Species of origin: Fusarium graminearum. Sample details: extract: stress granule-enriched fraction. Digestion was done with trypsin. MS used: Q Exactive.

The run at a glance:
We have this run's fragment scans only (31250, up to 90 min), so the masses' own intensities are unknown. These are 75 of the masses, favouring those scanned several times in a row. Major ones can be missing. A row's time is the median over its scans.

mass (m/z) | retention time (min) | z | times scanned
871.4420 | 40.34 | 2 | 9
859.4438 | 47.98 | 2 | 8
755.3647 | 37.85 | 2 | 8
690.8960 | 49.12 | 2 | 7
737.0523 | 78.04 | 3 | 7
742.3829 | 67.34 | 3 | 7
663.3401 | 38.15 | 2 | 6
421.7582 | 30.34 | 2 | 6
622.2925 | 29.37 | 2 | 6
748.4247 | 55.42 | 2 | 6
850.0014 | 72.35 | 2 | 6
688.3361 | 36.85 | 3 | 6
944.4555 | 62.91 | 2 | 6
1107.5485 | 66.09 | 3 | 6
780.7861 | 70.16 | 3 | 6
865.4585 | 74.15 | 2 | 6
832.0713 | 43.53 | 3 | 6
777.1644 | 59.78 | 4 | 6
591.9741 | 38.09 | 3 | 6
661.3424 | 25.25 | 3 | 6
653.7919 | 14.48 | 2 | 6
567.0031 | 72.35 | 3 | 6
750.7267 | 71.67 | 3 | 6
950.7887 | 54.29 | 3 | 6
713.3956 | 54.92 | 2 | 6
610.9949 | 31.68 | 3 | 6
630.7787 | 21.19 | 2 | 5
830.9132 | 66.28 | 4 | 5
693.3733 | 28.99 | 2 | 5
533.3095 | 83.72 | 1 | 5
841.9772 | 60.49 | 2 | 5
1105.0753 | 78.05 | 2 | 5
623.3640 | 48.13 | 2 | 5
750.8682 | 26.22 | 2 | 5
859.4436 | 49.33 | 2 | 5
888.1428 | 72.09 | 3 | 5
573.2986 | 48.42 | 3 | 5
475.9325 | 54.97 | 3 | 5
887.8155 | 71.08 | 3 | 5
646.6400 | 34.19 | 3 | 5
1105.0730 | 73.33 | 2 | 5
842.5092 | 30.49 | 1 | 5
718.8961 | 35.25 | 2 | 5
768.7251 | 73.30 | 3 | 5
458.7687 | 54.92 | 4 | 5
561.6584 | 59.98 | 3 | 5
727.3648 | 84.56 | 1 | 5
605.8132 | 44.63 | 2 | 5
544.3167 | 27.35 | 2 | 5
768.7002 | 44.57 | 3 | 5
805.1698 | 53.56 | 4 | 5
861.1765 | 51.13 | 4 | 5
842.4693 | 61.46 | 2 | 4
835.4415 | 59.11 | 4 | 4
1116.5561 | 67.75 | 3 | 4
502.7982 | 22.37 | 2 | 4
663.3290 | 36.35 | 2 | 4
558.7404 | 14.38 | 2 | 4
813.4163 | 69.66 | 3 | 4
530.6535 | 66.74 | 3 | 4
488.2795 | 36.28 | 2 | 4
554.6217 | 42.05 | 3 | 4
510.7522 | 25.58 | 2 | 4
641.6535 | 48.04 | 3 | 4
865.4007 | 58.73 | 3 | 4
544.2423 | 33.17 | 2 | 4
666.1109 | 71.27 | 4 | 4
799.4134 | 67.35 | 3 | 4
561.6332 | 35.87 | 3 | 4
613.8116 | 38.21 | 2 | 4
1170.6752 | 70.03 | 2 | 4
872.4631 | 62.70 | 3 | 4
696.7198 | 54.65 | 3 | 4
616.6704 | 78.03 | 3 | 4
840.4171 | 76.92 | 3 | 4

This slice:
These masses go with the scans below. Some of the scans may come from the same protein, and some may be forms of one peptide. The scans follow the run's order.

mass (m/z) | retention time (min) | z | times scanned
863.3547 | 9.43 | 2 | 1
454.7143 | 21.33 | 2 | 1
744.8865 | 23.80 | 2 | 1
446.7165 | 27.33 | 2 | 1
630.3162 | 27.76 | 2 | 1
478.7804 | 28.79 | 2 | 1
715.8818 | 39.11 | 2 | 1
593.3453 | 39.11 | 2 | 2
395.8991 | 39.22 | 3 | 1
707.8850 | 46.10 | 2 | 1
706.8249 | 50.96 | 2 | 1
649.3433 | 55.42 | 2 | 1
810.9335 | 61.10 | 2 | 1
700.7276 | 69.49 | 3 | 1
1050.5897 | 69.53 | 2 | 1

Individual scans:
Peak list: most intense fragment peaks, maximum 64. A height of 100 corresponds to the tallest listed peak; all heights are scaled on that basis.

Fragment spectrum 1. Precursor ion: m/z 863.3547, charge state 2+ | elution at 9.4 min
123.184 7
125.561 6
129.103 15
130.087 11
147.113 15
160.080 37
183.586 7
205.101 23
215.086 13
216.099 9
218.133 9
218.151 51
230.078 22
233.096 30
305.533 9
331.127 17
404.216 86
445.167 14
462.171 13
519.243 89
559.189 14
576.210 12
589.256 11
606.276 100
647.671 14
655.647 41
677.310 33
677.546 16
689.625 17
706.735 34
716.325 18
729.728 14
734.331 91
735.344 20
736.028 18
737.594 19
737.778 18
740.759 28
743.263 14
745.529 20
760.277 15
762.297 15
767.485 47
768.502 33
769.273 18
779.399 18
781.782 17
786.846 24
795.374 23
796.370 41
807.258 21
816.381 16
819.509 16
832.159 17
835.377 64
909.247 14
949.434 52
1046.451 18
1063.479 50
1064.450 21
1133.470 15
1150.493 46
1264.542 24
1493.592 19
Labelled peaks: 147.11 y1, 218.15 y2, 404.22 y4, 519.24 y5, 606.28 y6, 677.31 y7, 734.33 y8, 835.38 y9, 949.43 y10, 1063.48 y11, 1150.49 y12, 1264.54 y13, 1493.59 y15, 233.10 b2, 462.17 b4, 576.21 b5, 129.10 y1-H2O, 130.09 y1-NH3, 589.26 y6-NH3, 716.33 y8-H2O, 1046.45 y11-NH3, 1133.47 y12-NH3, 215.09 b2-H2O, 559.19 b5-NH3, 205.10 a2, 216.10 internal-TN, 230.08 internal-ND, 331.13 internal-TND, 445.17 internal-TNDN
Top candidate: MTNDNSNNTGASN(deam)GEAK (prob. 99%)

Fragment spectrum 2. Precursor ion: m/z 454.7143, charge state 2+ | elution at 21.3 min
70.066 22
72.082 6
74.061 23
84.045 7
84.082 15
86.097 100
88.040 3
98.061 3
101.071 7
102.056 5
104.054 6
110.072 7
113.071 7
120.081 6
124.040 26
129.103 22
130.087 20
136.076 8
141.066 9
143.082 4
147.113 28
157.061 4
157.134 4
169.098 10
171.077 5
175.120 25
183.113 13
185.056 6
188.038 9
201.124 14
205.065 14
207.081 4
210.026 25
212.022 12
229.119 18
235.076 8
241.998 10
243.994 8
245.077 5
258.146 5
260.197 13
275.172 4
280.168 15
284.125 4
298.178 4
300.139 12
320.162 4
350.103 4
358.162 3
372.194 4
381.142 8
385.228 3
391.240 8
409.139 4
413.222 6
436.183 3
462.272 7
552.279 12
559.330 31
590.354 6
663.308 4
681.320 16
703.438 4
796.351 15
Labelled peaks: 147.11 y1, 260.20 y2, 391.24 y3, 462.27 y4, 559.33 y5, 280.17 y5++, 235.08 b2, 350.10 b3, 129.10 y1-H2O, 130.09 y1-NH3, 372.19 y7-H2O++, 171.08 b2-CH4SO, 207.08 a2, 284.13 internal-DPA, 300.14 internal-PAM, 413.22 internal-PAMI, 70.07 imm P, 84.08 imm K-NH3, 86.10 imm L/I, 88.04 imm D, 104.05 imm M
Top candidate: M(ox)SDPAMIK (prob. 99%)

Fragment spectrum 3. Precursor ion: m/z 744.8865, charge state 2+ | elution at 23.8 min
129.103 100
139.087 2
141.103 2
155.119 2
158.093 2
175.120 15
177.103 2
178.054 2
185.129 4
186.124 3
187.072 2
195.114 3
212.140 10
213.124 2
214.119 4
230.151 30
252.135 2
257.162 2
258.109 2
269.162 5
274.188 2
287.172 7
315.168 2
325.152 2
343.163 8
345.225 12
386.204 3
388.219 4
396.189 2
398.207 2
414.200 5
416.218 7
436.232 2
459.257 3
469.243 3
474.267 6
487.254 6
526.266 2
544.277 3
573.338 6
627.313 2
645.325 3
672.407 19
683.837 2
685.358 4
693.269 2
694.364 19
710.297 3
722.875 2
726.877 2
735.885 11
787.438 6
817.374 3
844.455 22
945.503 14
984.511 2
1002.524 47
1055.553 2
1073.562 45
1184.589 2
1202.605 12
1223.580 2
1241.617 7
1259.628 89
Labelled peaks: 175.12 y1, 274.19 y2, 345.23 y3, 474.27 y4, 573.34 y5, 672.41 y6, 787.44 y7, 844.46 y8, 945.50 y9, 1002.52 y10, 1073.56 y11, 1202.61 y12, 1259.63 y13, 694.36 y14++, 230.15 b2, 287.17 b3, 416.22 b4, 487.25 b5, 544.28 b6, 645.33 b7, 817.37 b9, 158.09 y1-NH3, 257.16 y2-NH3, 984.51 y10-H2O, 1055.55 y11-H2O, 1184.59 y12-H2O, 1241.62 y13-H2O, 685.36 y14-H2O++, 212.14 b2-H2O, 213.12 b2-NH3, 269.16 b3-H2O, 398.21 b4-H2O, 469.24 b5-H2O, 526.27 b6-H2O, 627.31 b7-H2O, 343.16 b8-NH3++, 388.22 a4, 459.26 a5, 735.89 prec-H2O++, 186.12 internal-KG, 187.07 internal-GE, 258.11 internal-GEA, 315.17 internal-KGE, 386.20 internal-KGEA
Top candidate: TKGEAGTGDVVEAVR (prob. 99%)

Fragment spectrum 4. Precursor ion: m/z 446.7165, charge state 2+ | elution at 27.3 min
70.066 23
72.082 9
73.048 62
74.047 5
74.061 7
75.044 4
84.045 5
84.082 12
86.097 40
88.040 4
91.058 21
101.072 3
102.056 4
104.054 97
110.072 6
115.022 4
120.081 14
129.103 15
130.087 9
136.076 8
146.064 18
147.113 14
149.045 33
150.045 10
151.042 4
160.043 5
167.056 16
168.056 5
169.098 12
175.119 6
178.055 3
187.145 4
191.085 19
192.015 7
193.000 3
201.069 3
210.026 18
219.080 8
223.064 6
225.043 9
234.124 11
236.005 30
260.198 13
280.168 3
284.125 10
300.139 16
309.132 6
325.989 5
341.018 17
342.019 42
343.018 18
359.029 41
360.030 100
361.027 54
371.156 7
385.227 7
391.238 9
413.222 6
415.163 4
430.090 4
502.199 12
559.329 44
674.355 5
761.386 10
Against scan 2, this peptide measures about 16.00 Da lighter. The peaks in common include that scan's y1, y2, y3, y5 and y5++. Moved by the same mass: scan 2's b2 to 219.08.
Labelled peaks: 147.11 y1, 260.20 y2, 391.24 y3, 559.33 y5, 280.17 y5++, 674.36 y6, 761.39 y7, 219.08 b2, 502.20 b5, 129.10 y1-H2O, 130.09 y1-NH3, 201.07 b2-H2O, 191.09 a2, 284.13 internal-DPA, 300.14 internal-PAM, 371.16 internal-SDPA, 413.22 internal-PAMI, 415.16 internal-DPAM, 70.07 imm P, 84.08 imm K-NH3, 86.10 imm L/I, 88.04 imm D, 104.05 imm M
Top candidate: MSDPAMIK (prob. 99%)

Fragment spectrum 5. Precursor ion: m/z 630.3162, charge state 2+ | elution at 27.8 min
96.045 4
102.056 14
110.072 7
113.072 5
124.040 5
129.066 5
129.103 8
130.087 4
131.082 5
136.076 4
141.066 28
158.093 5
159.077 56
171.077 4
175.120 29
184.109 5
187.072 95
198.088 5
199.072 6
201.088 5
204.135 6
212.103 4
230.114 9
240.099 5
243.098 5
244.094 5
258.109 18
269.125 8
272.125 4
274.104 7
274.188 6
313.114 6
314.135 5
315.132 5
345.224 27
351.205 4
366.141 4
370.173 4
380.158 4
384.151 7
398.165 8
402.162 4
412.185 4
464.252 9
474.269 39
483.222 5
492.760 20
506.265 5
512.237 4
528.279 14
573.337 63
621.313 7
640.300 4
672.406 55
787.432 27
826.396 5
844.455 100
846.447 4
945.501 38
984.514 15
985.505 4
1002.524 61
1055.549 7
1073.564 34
Against scan 3, the neutral mass is about 229.14 Da lighter. Shared peaks include scan 3's y4, y5, y6, y7, y8, y9, y10 and y11. Moved by the same mass: scan 3's b4 to 187.07 (b2 here), b5 to 258.11 (b3 here), b6 to 315.13 (b4 here).
Labelled peaks: 175.12 y1, 274.19 y2, 345.22 y3, 474.27 y4, 573.34 y5, 672.41 y6, 787.43 y7, 844.46 y8, 945.50 y9, 1002.52 y10, 1073.56 y11, 187.07 b2, 258.11 b3, 315.13 b4, 158.09 y1-NH3, 464.25 y9-H2O++, 984.51 y10-H2O, 985.51 y10-NH3, 492.76 y10-H2O++, 1055.55 y11-H2O, 528.28 y11-H2O++, 240.10 b3-H2O, 398.17 b5-H2O, 159.08 a2, 230.11 a3, 621.31 prec-H2O++, 129.07 internal-AG, 201.09 internal-EA, 272.13 internal-GDV, 274.10 internal-TGD, 102.06 imm E
Top candidate: GEAGTGDVVEAVR (prob. 99%)

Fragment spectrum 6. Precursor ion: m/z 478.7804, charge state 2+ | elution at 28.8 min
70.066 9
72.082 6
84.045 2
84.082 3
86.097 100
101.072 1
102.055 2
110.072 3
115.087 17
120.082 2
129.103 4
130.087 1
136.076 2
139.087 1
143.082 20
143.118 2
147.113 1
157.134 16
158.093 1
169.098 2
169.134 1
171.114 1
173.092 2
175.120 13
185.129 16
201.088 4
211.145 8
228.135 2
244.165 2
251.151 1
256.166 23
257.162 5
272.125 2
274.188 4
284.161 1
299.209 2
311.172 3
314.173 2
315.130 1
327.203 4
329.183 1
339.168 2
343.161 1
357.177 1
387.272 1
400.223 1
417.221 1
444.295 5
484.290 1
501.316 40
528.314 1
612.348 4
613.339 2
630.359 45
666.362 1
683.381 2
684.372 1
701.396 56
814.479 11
Labelled peaks: 175.12 y1, 274.19 y2, 387.27 y3, 444.30 y4, 501.32 y5, 630.36 y6, 701.40 y7, 814.48 y8, 143.08 b2, 256.17 b3, 327.20 b4, 158.09 y1-NH3, 257.16 y2-NH3, 484.29 y5-NH3, 612.35 y6-H2O, 684.37 y7-NH3, 115.09 a2, 299.21 a4, 143.12 internal-GI-CO, 157.13 internal-AL-CO, 171.11 internal-GI, 173.09 internal-AE-CO, 185.13 internal-AL, 201.09 internal-AE, 228.14 internal-GGI, 314.17 internal-LAE, 315.13 internal-AEGG, 357.18 internal-EGGI, 72.08 imm V, 84.05 imm E-H2O, 86.10 imm L/I, 102.06 imm E
Top candidate: AALAEGGIVR (prob. 99%)

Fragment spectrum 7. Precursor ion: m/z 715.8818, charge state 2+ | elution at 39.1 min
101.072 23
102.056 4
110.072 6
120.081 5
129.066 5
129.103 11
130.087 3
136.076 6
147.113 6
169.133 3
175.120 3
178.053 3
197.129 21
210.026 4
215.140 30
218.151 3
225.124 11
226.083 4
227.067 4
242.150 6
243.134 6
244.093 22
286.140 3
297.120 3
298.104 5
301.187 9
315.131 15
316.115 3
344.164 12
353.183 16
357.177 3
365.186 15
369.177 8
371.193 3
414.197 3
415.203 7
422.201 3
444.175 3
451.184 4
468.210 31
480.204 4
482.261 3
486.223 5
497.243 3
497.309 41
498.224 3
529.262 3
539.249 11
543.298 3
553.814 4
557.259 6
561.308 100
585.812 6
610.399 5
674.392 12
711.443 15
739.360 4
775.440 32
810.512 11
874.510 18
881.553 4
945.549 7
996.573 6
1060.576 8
Labelled peaks: 147.11 y1, 218.15 y2, 365.19 y3, 561.31 y5, 674.39 y6, 775.44 y7, 874.51 y8, 945.55 y9, 1060.58 y10, 243.13 b2, 371.19 b3, 486.22 b4, 557.26 b5, 129.10 y1-H2O, 130.09 y1-NH3, 301.19 y3-CH4SO, 497.31 y5-CH4SO, 610.40 y6-CH4SO, 711.44 y7-CH4SO, 810.51 y8-CH4SO, 881.55 y9-CH4SO, 996.57 y10-CH4SO, 585.81 y11-H2O++, 225.12 b2-H2O, 353.18 b3-H2O, 468.21 b4-H2O, 539.25 b5-H2O, 739.36 b7-H2O, 102.06 a1, 215.14 a2, 529.26 a5, 169.13 internal-PV-CO, 197.13 internal-PV, 242.15 internal-IQ, 244.09 internal-QD, 286.14 internal-DAV, 315.13 internal-QDA, 344.16 internal-PVM(ox), 357.18 internal-IQD, 414.20 internal-QDAV, 415.20 internal-PVM(ox)A, 101.07 imm Q
Top candidate: EIQDAVTIPVM(ox)AK (prob. 99%)

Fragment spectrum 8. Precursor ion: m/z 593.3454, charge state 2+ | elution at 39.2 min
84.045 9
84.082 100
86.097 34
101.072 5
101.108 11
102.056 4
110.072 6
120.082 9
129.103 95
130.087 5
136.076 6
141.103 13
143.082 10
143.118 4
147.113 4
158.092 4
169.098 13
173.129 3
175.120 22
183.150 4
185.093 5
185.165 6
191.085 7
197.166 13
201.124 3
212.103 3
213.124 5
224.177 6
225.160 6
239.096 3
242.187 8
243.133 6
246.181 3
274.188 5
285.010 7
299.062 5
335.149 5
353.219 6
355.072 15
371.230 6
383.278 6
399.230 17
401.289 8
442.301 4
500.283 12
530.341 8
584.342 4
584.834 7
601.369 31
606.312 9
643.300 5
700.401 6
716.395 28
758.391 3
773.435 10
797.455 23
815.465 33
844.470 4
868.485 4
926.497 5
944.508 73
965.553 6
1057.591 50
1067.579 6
Labelled peaks: 175.12 y1, 401.29 y3, 601.37 y5, 716.40 y6, 815.47 y7, 944.51 y8, 1057.59 y9, 242.19 b2, 371.23 b3, 158.09 y1-NH3, 383.28 y3-H2O, 797.46 y7-H2O, 399.23 y7-H2O++, 926.50 y8-H2O, 224.18 b2-H2O, 225.16 b2-NH3, 353.22 b3-H2O, 101.11 a1, 584.34 prec-H2O++, 584.83 prec-NH3++, 243.13 internal-LE, 84.05 imm E-H2O, 84.08 imm K-NH3, 86.10 imm L/I, 102.06 imm E
Top candidate: KLEVDAELLR (prob. 99%)

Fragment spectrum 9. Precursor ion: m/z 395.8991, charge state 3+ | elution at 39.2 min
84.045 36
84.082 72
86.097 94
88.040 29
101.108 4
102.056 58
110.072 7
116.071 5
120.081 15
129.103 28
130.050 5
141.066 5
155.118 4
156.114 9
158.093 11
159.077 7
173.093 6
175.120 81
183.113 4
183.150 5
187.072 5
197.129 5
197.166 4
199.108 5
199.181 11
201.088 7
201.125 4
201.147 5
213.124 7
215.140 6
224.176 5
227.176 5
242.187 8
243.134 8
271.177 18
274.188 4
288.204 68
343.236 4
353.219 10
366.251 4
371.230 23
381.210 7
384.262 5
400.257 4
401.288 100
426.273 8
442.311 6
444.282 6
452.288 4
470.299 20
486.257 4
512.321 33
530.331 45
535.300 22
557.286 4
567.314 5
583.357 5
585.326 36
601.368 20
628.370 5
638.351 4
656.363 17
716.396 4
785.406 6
Same neutral mass as scan 8, at another charge and at about the same time. Shared peaks include that scan's b2, b3, y1, y3, y5 and y6.
Labelled peaks: 175.12 y1, 288.20 y2, 401.29 y3, 201.15 y3++, 530.33 y4, 601.37 y5, 716.40 y6, 242.19 b2, 371.23 b3, 470.30 b4, 585.33 b5, 656.36 b6, 785.41 b7, 158.09 y1-NH3, 271.18 y2-NH3, 384.26 y3-NH3, 512.32 y4-H2O, 583.36 y5-H2O, 224.18 b2-H2O, 353.22 b3-H2O, 452.29 b4-H2O, 567.31 b5-H2O, 638.35 b6-H2O, 101.11 a1, 343.24 a3, 628.37 a6, 159.08 internal-DA-CO, 173.09 internal-AE-CO, 187.07 internal-DA, 199.18 internal-LL-CO, 201.09 internal-AE, 215.14 internal-LE-CO, 227.18 internal-LL, 243.13 internal-LE, 84.05 imm E-H2O, 84.08 imm K-NH3, 86.10 imm L/I, 88.04 imm D, 102.06 imm E
Top candidate: KLEVDAELLR (prob. 99%)

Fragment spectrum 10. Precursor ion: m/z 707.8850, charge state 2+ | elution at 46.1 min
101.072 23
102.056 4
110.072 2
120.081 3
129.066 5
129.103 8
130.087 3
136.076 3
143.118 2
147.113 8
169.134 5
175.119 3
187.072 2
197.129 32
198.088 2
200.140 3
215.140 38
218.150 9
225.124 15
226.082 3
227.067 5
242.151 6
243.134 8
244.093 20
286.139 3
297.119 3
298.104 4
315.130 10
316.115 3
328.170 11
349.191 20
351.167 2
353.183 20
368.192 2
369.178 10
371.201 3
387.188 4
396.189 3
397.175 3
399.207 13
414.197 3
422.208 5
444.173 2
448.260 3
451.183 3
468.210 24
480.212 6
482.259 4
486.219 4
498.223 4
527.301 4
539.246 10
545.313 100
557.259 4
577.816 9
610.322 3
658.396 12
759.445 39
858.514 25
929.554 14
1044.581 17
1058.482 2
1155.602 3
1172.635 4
Compared with scan 7, this peptide measures about 15.99 Da lighter. Shared peaks include that scan's b2, b4, b5, y1 and y2. Shifted by that mass: that scan's y3 to 349.19, y5 to 545.31, y6 to 658.40, y7 to 759.45, y8 to 858.51.
Labelled peaks: 147.11 y1, 218.15 y2, 349.19 y3, 448.26 y4, 545.31 y5, 658.40 y6, 759.45 y7, 858.51 y8, 929.55 y9, 1044.58 y10, 1172.64 y11, 243.13 b2, 486.22 b4, 557.26 b5, 129.10 y1-H2O, 130.09 y1-NH3, 200.14 y2-H2O, 1155.60 y11-NH3, 577.82 y11-H2O++, 225.12 b2-H2O, 353.18 b3-H2O, 468.21 b4-H2O, 539.25 b5-H2O, 102.06 a1, 215.14 a2, 169.13 internal-PV-CO, 187.07 internal-DA, 197.13 internal-PV, 242.15 internal-IQ, 244.09 internal-QD, 286.14 internal-DAV, 315.13 internal-QDA, 328.17 internal-PVM, 387.19 internal-DAVT, 399.21 internal-PVMA, 414.20 internal-QDAV, 101.07 imm Q
Top candidate: EIQDAVTIPVMAK (prob. 99%)

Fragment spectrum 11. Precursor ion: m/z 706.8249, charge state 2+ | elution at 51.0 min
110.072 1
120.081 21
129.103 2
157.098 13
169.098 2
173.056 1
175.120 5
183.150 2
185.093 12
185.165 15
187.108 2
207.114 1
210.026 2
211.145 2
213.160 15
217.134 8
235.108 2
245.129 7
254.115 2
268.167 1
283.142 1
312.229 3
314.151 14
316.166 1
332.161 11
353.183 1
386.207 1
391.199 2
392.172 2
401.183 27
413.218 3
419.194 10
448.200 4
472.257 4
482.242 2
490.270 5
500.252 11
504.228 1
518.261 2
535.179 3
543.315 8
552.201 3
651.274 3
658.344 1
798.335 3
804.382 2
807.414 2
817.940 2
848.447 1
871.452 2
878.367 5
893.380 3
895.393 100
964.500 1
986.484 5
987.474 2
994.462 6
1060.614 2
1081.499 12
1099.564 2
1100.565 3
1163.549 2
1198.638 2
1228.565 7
Labelled peaks: 175.12 y1, 392.17 y3, 552.20 y4, 651.27 y5, 798.34 y6, 895.39 y7, 448.20 y7++, 994.46 y8, 1081.50 y9, 1228.57 y10, 185.09 b2, 332.16 b3, 419.19 b4, 518.26 b5, 535.18 y4-NH3, 878.37 y7-NH3, 314.15 b3-H2O, 401.18 b4-H2O, 500.25 b5-H2O, 157.10 a2, 391.20 a4, 490.27 a5, 169.10 internal-SV-H2O, 187.11 internal-SV, 207.11 internal-FS-CO, 217.13 internal-PF-CO, 235.11 internal-FS, 245.13 internal-PF, 504.23 internal-PFVC(cam), 120.08 imm F
Top candidate: SPFSVPFVC(cam)GC(cam)R (prob. 99%)

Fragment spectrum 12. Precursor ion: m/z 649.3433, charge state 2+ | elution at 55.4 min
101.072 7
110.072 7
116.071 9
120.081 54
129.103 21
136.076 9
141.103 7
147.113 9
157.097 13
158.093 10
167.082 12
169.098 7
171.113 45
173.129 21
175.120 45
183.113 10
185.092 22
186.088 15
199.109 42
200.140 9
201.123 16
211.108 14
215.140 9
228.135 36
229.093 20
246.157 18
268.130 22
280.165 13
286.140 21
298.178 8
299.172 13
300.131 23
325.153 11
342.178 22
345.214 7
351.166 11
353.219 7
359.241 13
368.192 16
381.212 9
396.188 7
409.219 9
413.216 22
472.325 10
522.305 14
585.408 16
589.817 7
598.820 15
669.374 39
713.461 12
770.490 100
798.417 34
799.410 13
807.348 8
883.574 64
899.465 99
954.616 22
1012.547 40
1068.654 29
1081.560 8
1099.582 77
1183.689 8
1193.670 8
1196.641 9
Labelled peaks: 175.12 y1, 246.16 y2, 409.22 y3, 522.31 y4, 669.37 y5, 798.42 y6, 899.47 y7, 1012.55 y8, 1099.58 y9, 1196.64 y10, 598.82 y10++, 199.11 b2, 286.14 b3, 158.09 y1-NH3, 589.82 y10-H2O++, 268.13 b3-H2O, 381.21 b4-H2O, 171.11 a2, 157.10 internal-PS-CO, 167.08 internal-PS-H2O, 173.13 internal-SL-CO, 183.11 internal-SL-H2O, 185.09 internal-PS, 201.12 internal-SL, 215.14 internal-LT, 280.17 internal-PSL-H2O, 298.18 internal-PSL, 120.08 imm F, 136.08 imm Y
Top candidate: TPSLTEFLYAR (prob. 99%)

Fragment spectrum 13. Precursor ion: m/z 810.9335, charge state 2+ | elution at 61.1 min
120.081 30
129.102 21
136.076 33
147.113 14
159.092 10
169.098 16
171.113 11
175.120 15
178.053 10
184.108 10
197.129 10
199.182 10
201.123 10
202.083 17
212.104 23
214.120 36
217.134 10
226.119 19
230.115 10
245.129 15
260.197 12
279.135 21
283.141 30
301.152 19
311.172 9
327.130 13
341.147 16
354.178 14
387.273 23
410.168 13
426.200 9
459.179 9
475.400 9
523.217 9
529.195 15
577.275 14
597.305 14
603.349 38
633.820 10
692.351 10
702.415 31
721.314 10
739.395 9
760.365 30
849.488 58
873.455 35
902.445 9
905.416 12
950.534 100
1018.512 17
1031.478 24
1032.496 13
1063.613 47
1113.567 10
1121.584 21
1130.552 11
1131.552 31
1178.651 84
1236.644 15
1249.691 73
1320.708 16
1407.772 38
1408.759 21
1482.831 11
Labelled peaks: 175.12 y1, 387.27 y3, 603.35 y5, 702.42 y6, 849.49 y7, 950.53 y8, 1063.61 y9, 1178.65 y10, 1249.69 y11, 1320.71 y12, 1407.77 y13, 214.12 b2, 301.15 b3, 1018.51 b10, 283.14 b3-H2O, 354.18 b4-H2O, 426.20 b5-NH3, 201.12 internal-VT, 202.08 internal-NS, 212.10 internal-SAA-H2O, 230.12 internal-SAA, 120.08 imm F
Top candidate: VNSAADLTFVTDVLR (prob. 99%)

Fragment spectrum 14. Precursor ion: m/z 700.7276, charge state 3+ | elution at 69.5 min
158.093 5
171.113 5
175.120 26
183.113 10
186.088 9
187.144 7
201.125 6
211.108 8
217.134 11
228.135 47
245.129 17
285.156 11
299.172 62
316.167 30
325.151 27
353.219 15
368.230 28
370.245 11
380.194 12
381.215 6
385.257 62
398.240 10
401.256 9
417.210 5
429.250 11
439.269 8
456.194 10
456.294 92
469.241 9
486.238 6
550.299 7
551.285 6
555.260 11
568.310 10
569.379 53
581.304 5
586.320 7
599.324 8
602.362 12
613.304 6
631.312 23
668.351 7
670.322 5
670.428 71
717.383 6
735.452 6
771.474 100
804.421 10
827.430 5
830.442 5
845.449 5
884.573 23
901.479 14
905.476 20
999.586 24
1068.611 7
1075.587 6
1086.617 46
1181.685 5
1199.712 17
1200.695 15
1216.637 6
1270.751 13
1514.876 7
Labelled peaks: 175.12 y1, 385.26 y3, 456.29 y4, 569.38 y5, 670.43 y6, 771.47 y7, 999.59 y9, 1086.62 y10, 1199.71 y11, 1270.75 y12, 1514.88 y14, 228.14 b2, 299.17 b3, 398.24 b4, 586.32 b6, 830.44 b8, 901.48 b9, 158.09 y1-NH3, 368.23 y3-NH3, 439.27 y4-NH3, 1068.61 y10-H2O, 1181.69 y11-H2O, 211.11 b2-NH3, 381.22 b4-NH3, 568.31 b6-H2O, 370.25 a4, 171.11 internal-AV, 183.11 internal-LS-H2O, 186.09 internal-NA, 201.13 internal-LS, 217.13 internal-PF-CO, 245.13 internal-PF, 285.16 internal-NAV, 316.17 internal-PFA, 429.25 internal-PFAL, 631.31 internal-PFALSD
Top candidate: INAVSTPFALSDLTTLAPLR (prob. 99%)

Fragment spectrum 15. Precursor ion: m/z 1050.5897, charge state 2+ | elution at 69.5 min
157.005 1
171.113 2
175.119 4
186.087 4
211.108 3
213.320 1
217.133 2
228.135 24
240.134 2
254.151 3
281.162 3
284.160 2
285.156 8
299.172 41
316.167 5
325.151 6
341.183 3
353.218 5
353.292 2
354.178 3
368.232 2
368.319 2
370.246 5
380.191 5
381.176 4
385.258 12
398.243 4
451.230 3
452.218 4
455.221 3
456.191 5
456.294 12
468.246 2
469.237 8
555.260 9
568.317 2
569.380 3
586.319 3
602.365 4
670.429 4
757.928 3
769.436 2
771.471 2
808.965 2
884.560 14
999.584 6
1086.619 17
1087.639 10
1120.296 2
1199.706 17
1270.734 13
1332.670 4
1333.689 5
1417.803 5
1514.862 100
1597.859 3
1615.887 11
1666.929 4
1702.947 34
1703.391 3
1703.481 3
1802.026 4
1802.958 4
The same neutral mass as scan 14, in a different charge state and at about the same time. Recurring here: scan 14's y5, y6, y7, y9, y10, y11, y12 and y14.
Labelled peaks: 175.12 y1, 385.26 y3, 456.29 y4, 569.38 y5, 670.43 y6, 771.47 y7, 884.56 y8, 999.58 y9, 1086.62 y10, 1199.71 y11, 1270.73 y12, 1417.80 y13, 1514.86 y14, 757.93 y14++, 1615.89 y15, 1702.95 y16, 1802.03 y17, 228.14 b2, 299.17 b3, 398.24 b4, 586.32 b6, 368.23 y3-NH3, 211.11 b2-NH3, 281.16 b3-H2O, 468.25 b5-NH3, 568.32 b6-H2O, 370.25 a4, 171.11 internal-AV, 186.09 internal-NA, 285.16 internal-NAV, 316.17 internal-PFA
Top candidate: INAVSTPFALSDLTTLAPLR (prob. 99%)

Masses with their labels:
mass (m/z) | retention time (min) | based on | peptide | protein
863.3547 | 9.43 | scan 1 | MTNDNSNNTGASN(deam)GEAK | pyridoxal 5'-phosphate synthase (glutamine hydrolyzing) (A0A2H3HSR7)
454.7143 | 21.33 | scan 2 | M(ox)SDPAMIK | pyridoxal 5'-phosphate synthase (glutamine hydrolyzing) (A0A2H3HSR7)
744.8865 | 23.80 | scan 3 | TKGEAGTGDVVEAVR | pyridoxal 5'-phosphate synthase (glutamine hydrolyzing) (A0A2H3HSR7)
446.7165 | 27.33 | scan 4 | MSDPAMIK | pyridoxal 5'-phosphate synthase (glutamine hydrolyzing) (A0A2H3HSR7)
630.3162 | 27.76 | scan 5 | GEAGTGDVVEAVR | pyridoxal 5'-phosphate synthase (glutamine hydrolyzing) (A0A2H3HSR7)
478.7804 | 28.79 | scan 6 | AALAEGGIVR | pyridoxal 5'-phosphate synthase (glutamine hydrolyzing) (A0A2H3HSR7)
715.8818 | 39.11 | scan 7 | EIQDAVTIPVM(ox)AK | pyridoxal 5'-phosphate synthase (glutamine hydrolyzing) (A0A2H3HSR7)
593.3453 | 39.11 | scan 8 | KLEVDAELLR | pyridoxal 5'-phosphate synthase (glutamine hydrolyzing) (A0A2H3HSR7)
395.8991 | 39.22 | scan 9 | KLEVDAELLR | pyridoxal 5'-phosphate synthase (glutamine hydrolyzing) (A0A2H3HSR7)
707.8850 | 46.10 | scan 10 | EIQDAVTIPVMAK | pyridoxal 5'-phosphate synthase (glutamine hydrolyzing) (A0A2H3HSR7)
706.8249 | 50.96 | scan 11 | SPFSVPFVC(cam)GC(cam)R | pyridoxal 5'-phosphate synthase (glutamine hydrolyzing) (A0A2H3HSR7)
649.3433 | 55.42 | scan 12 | TPSLTEFLYAR | HpcH/HpaI aldolase/citrate lyase domain-containing protein (A0A2H3FEA4)
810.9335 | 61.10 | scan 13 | VNSAADLTFVTDVLR | HpcH/HpaI aldolase/citrate lyase domain-containing protein (A0A2H3FEA4)
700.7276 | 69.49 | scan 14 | INAVSTPFALSDLTTLAPLR | HpcH/HpaI aldolase/citrate lyase domain-containing protein (A0A2H3FEA4)
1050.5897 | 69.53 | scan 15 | INAVSTPFALSDLTTLAPLR | HpcH/HpaI aldolase/citrate lyase domain-containing protein (A0A2H3FEA4)

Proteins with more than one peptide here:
- Scans 1, 2, 3, 4, 5, 6, 7, 8, 9, 10 and 11: 8 peptides of pyridoxal 5'-phosphate synthase (glutamine hydrolyzing) (FUG_LOCUS89294, A0A2H3HSR7, Gibberella zeae). These scans cover residues 1-17, 74-94, 132-143, 161-175, 189-198 and 205-214 of its 311 residues.
- Scans 12, 13, 14 and 15: 3 peptides of HpcH/HpaI aldolase/citrate lyase domain-containing protein (FUG_LOCUS431816, A0A2H3FEA4, Gibberella zeae). These scans cover residues 76-95, 105-119 and 178-188 of its 320 residues.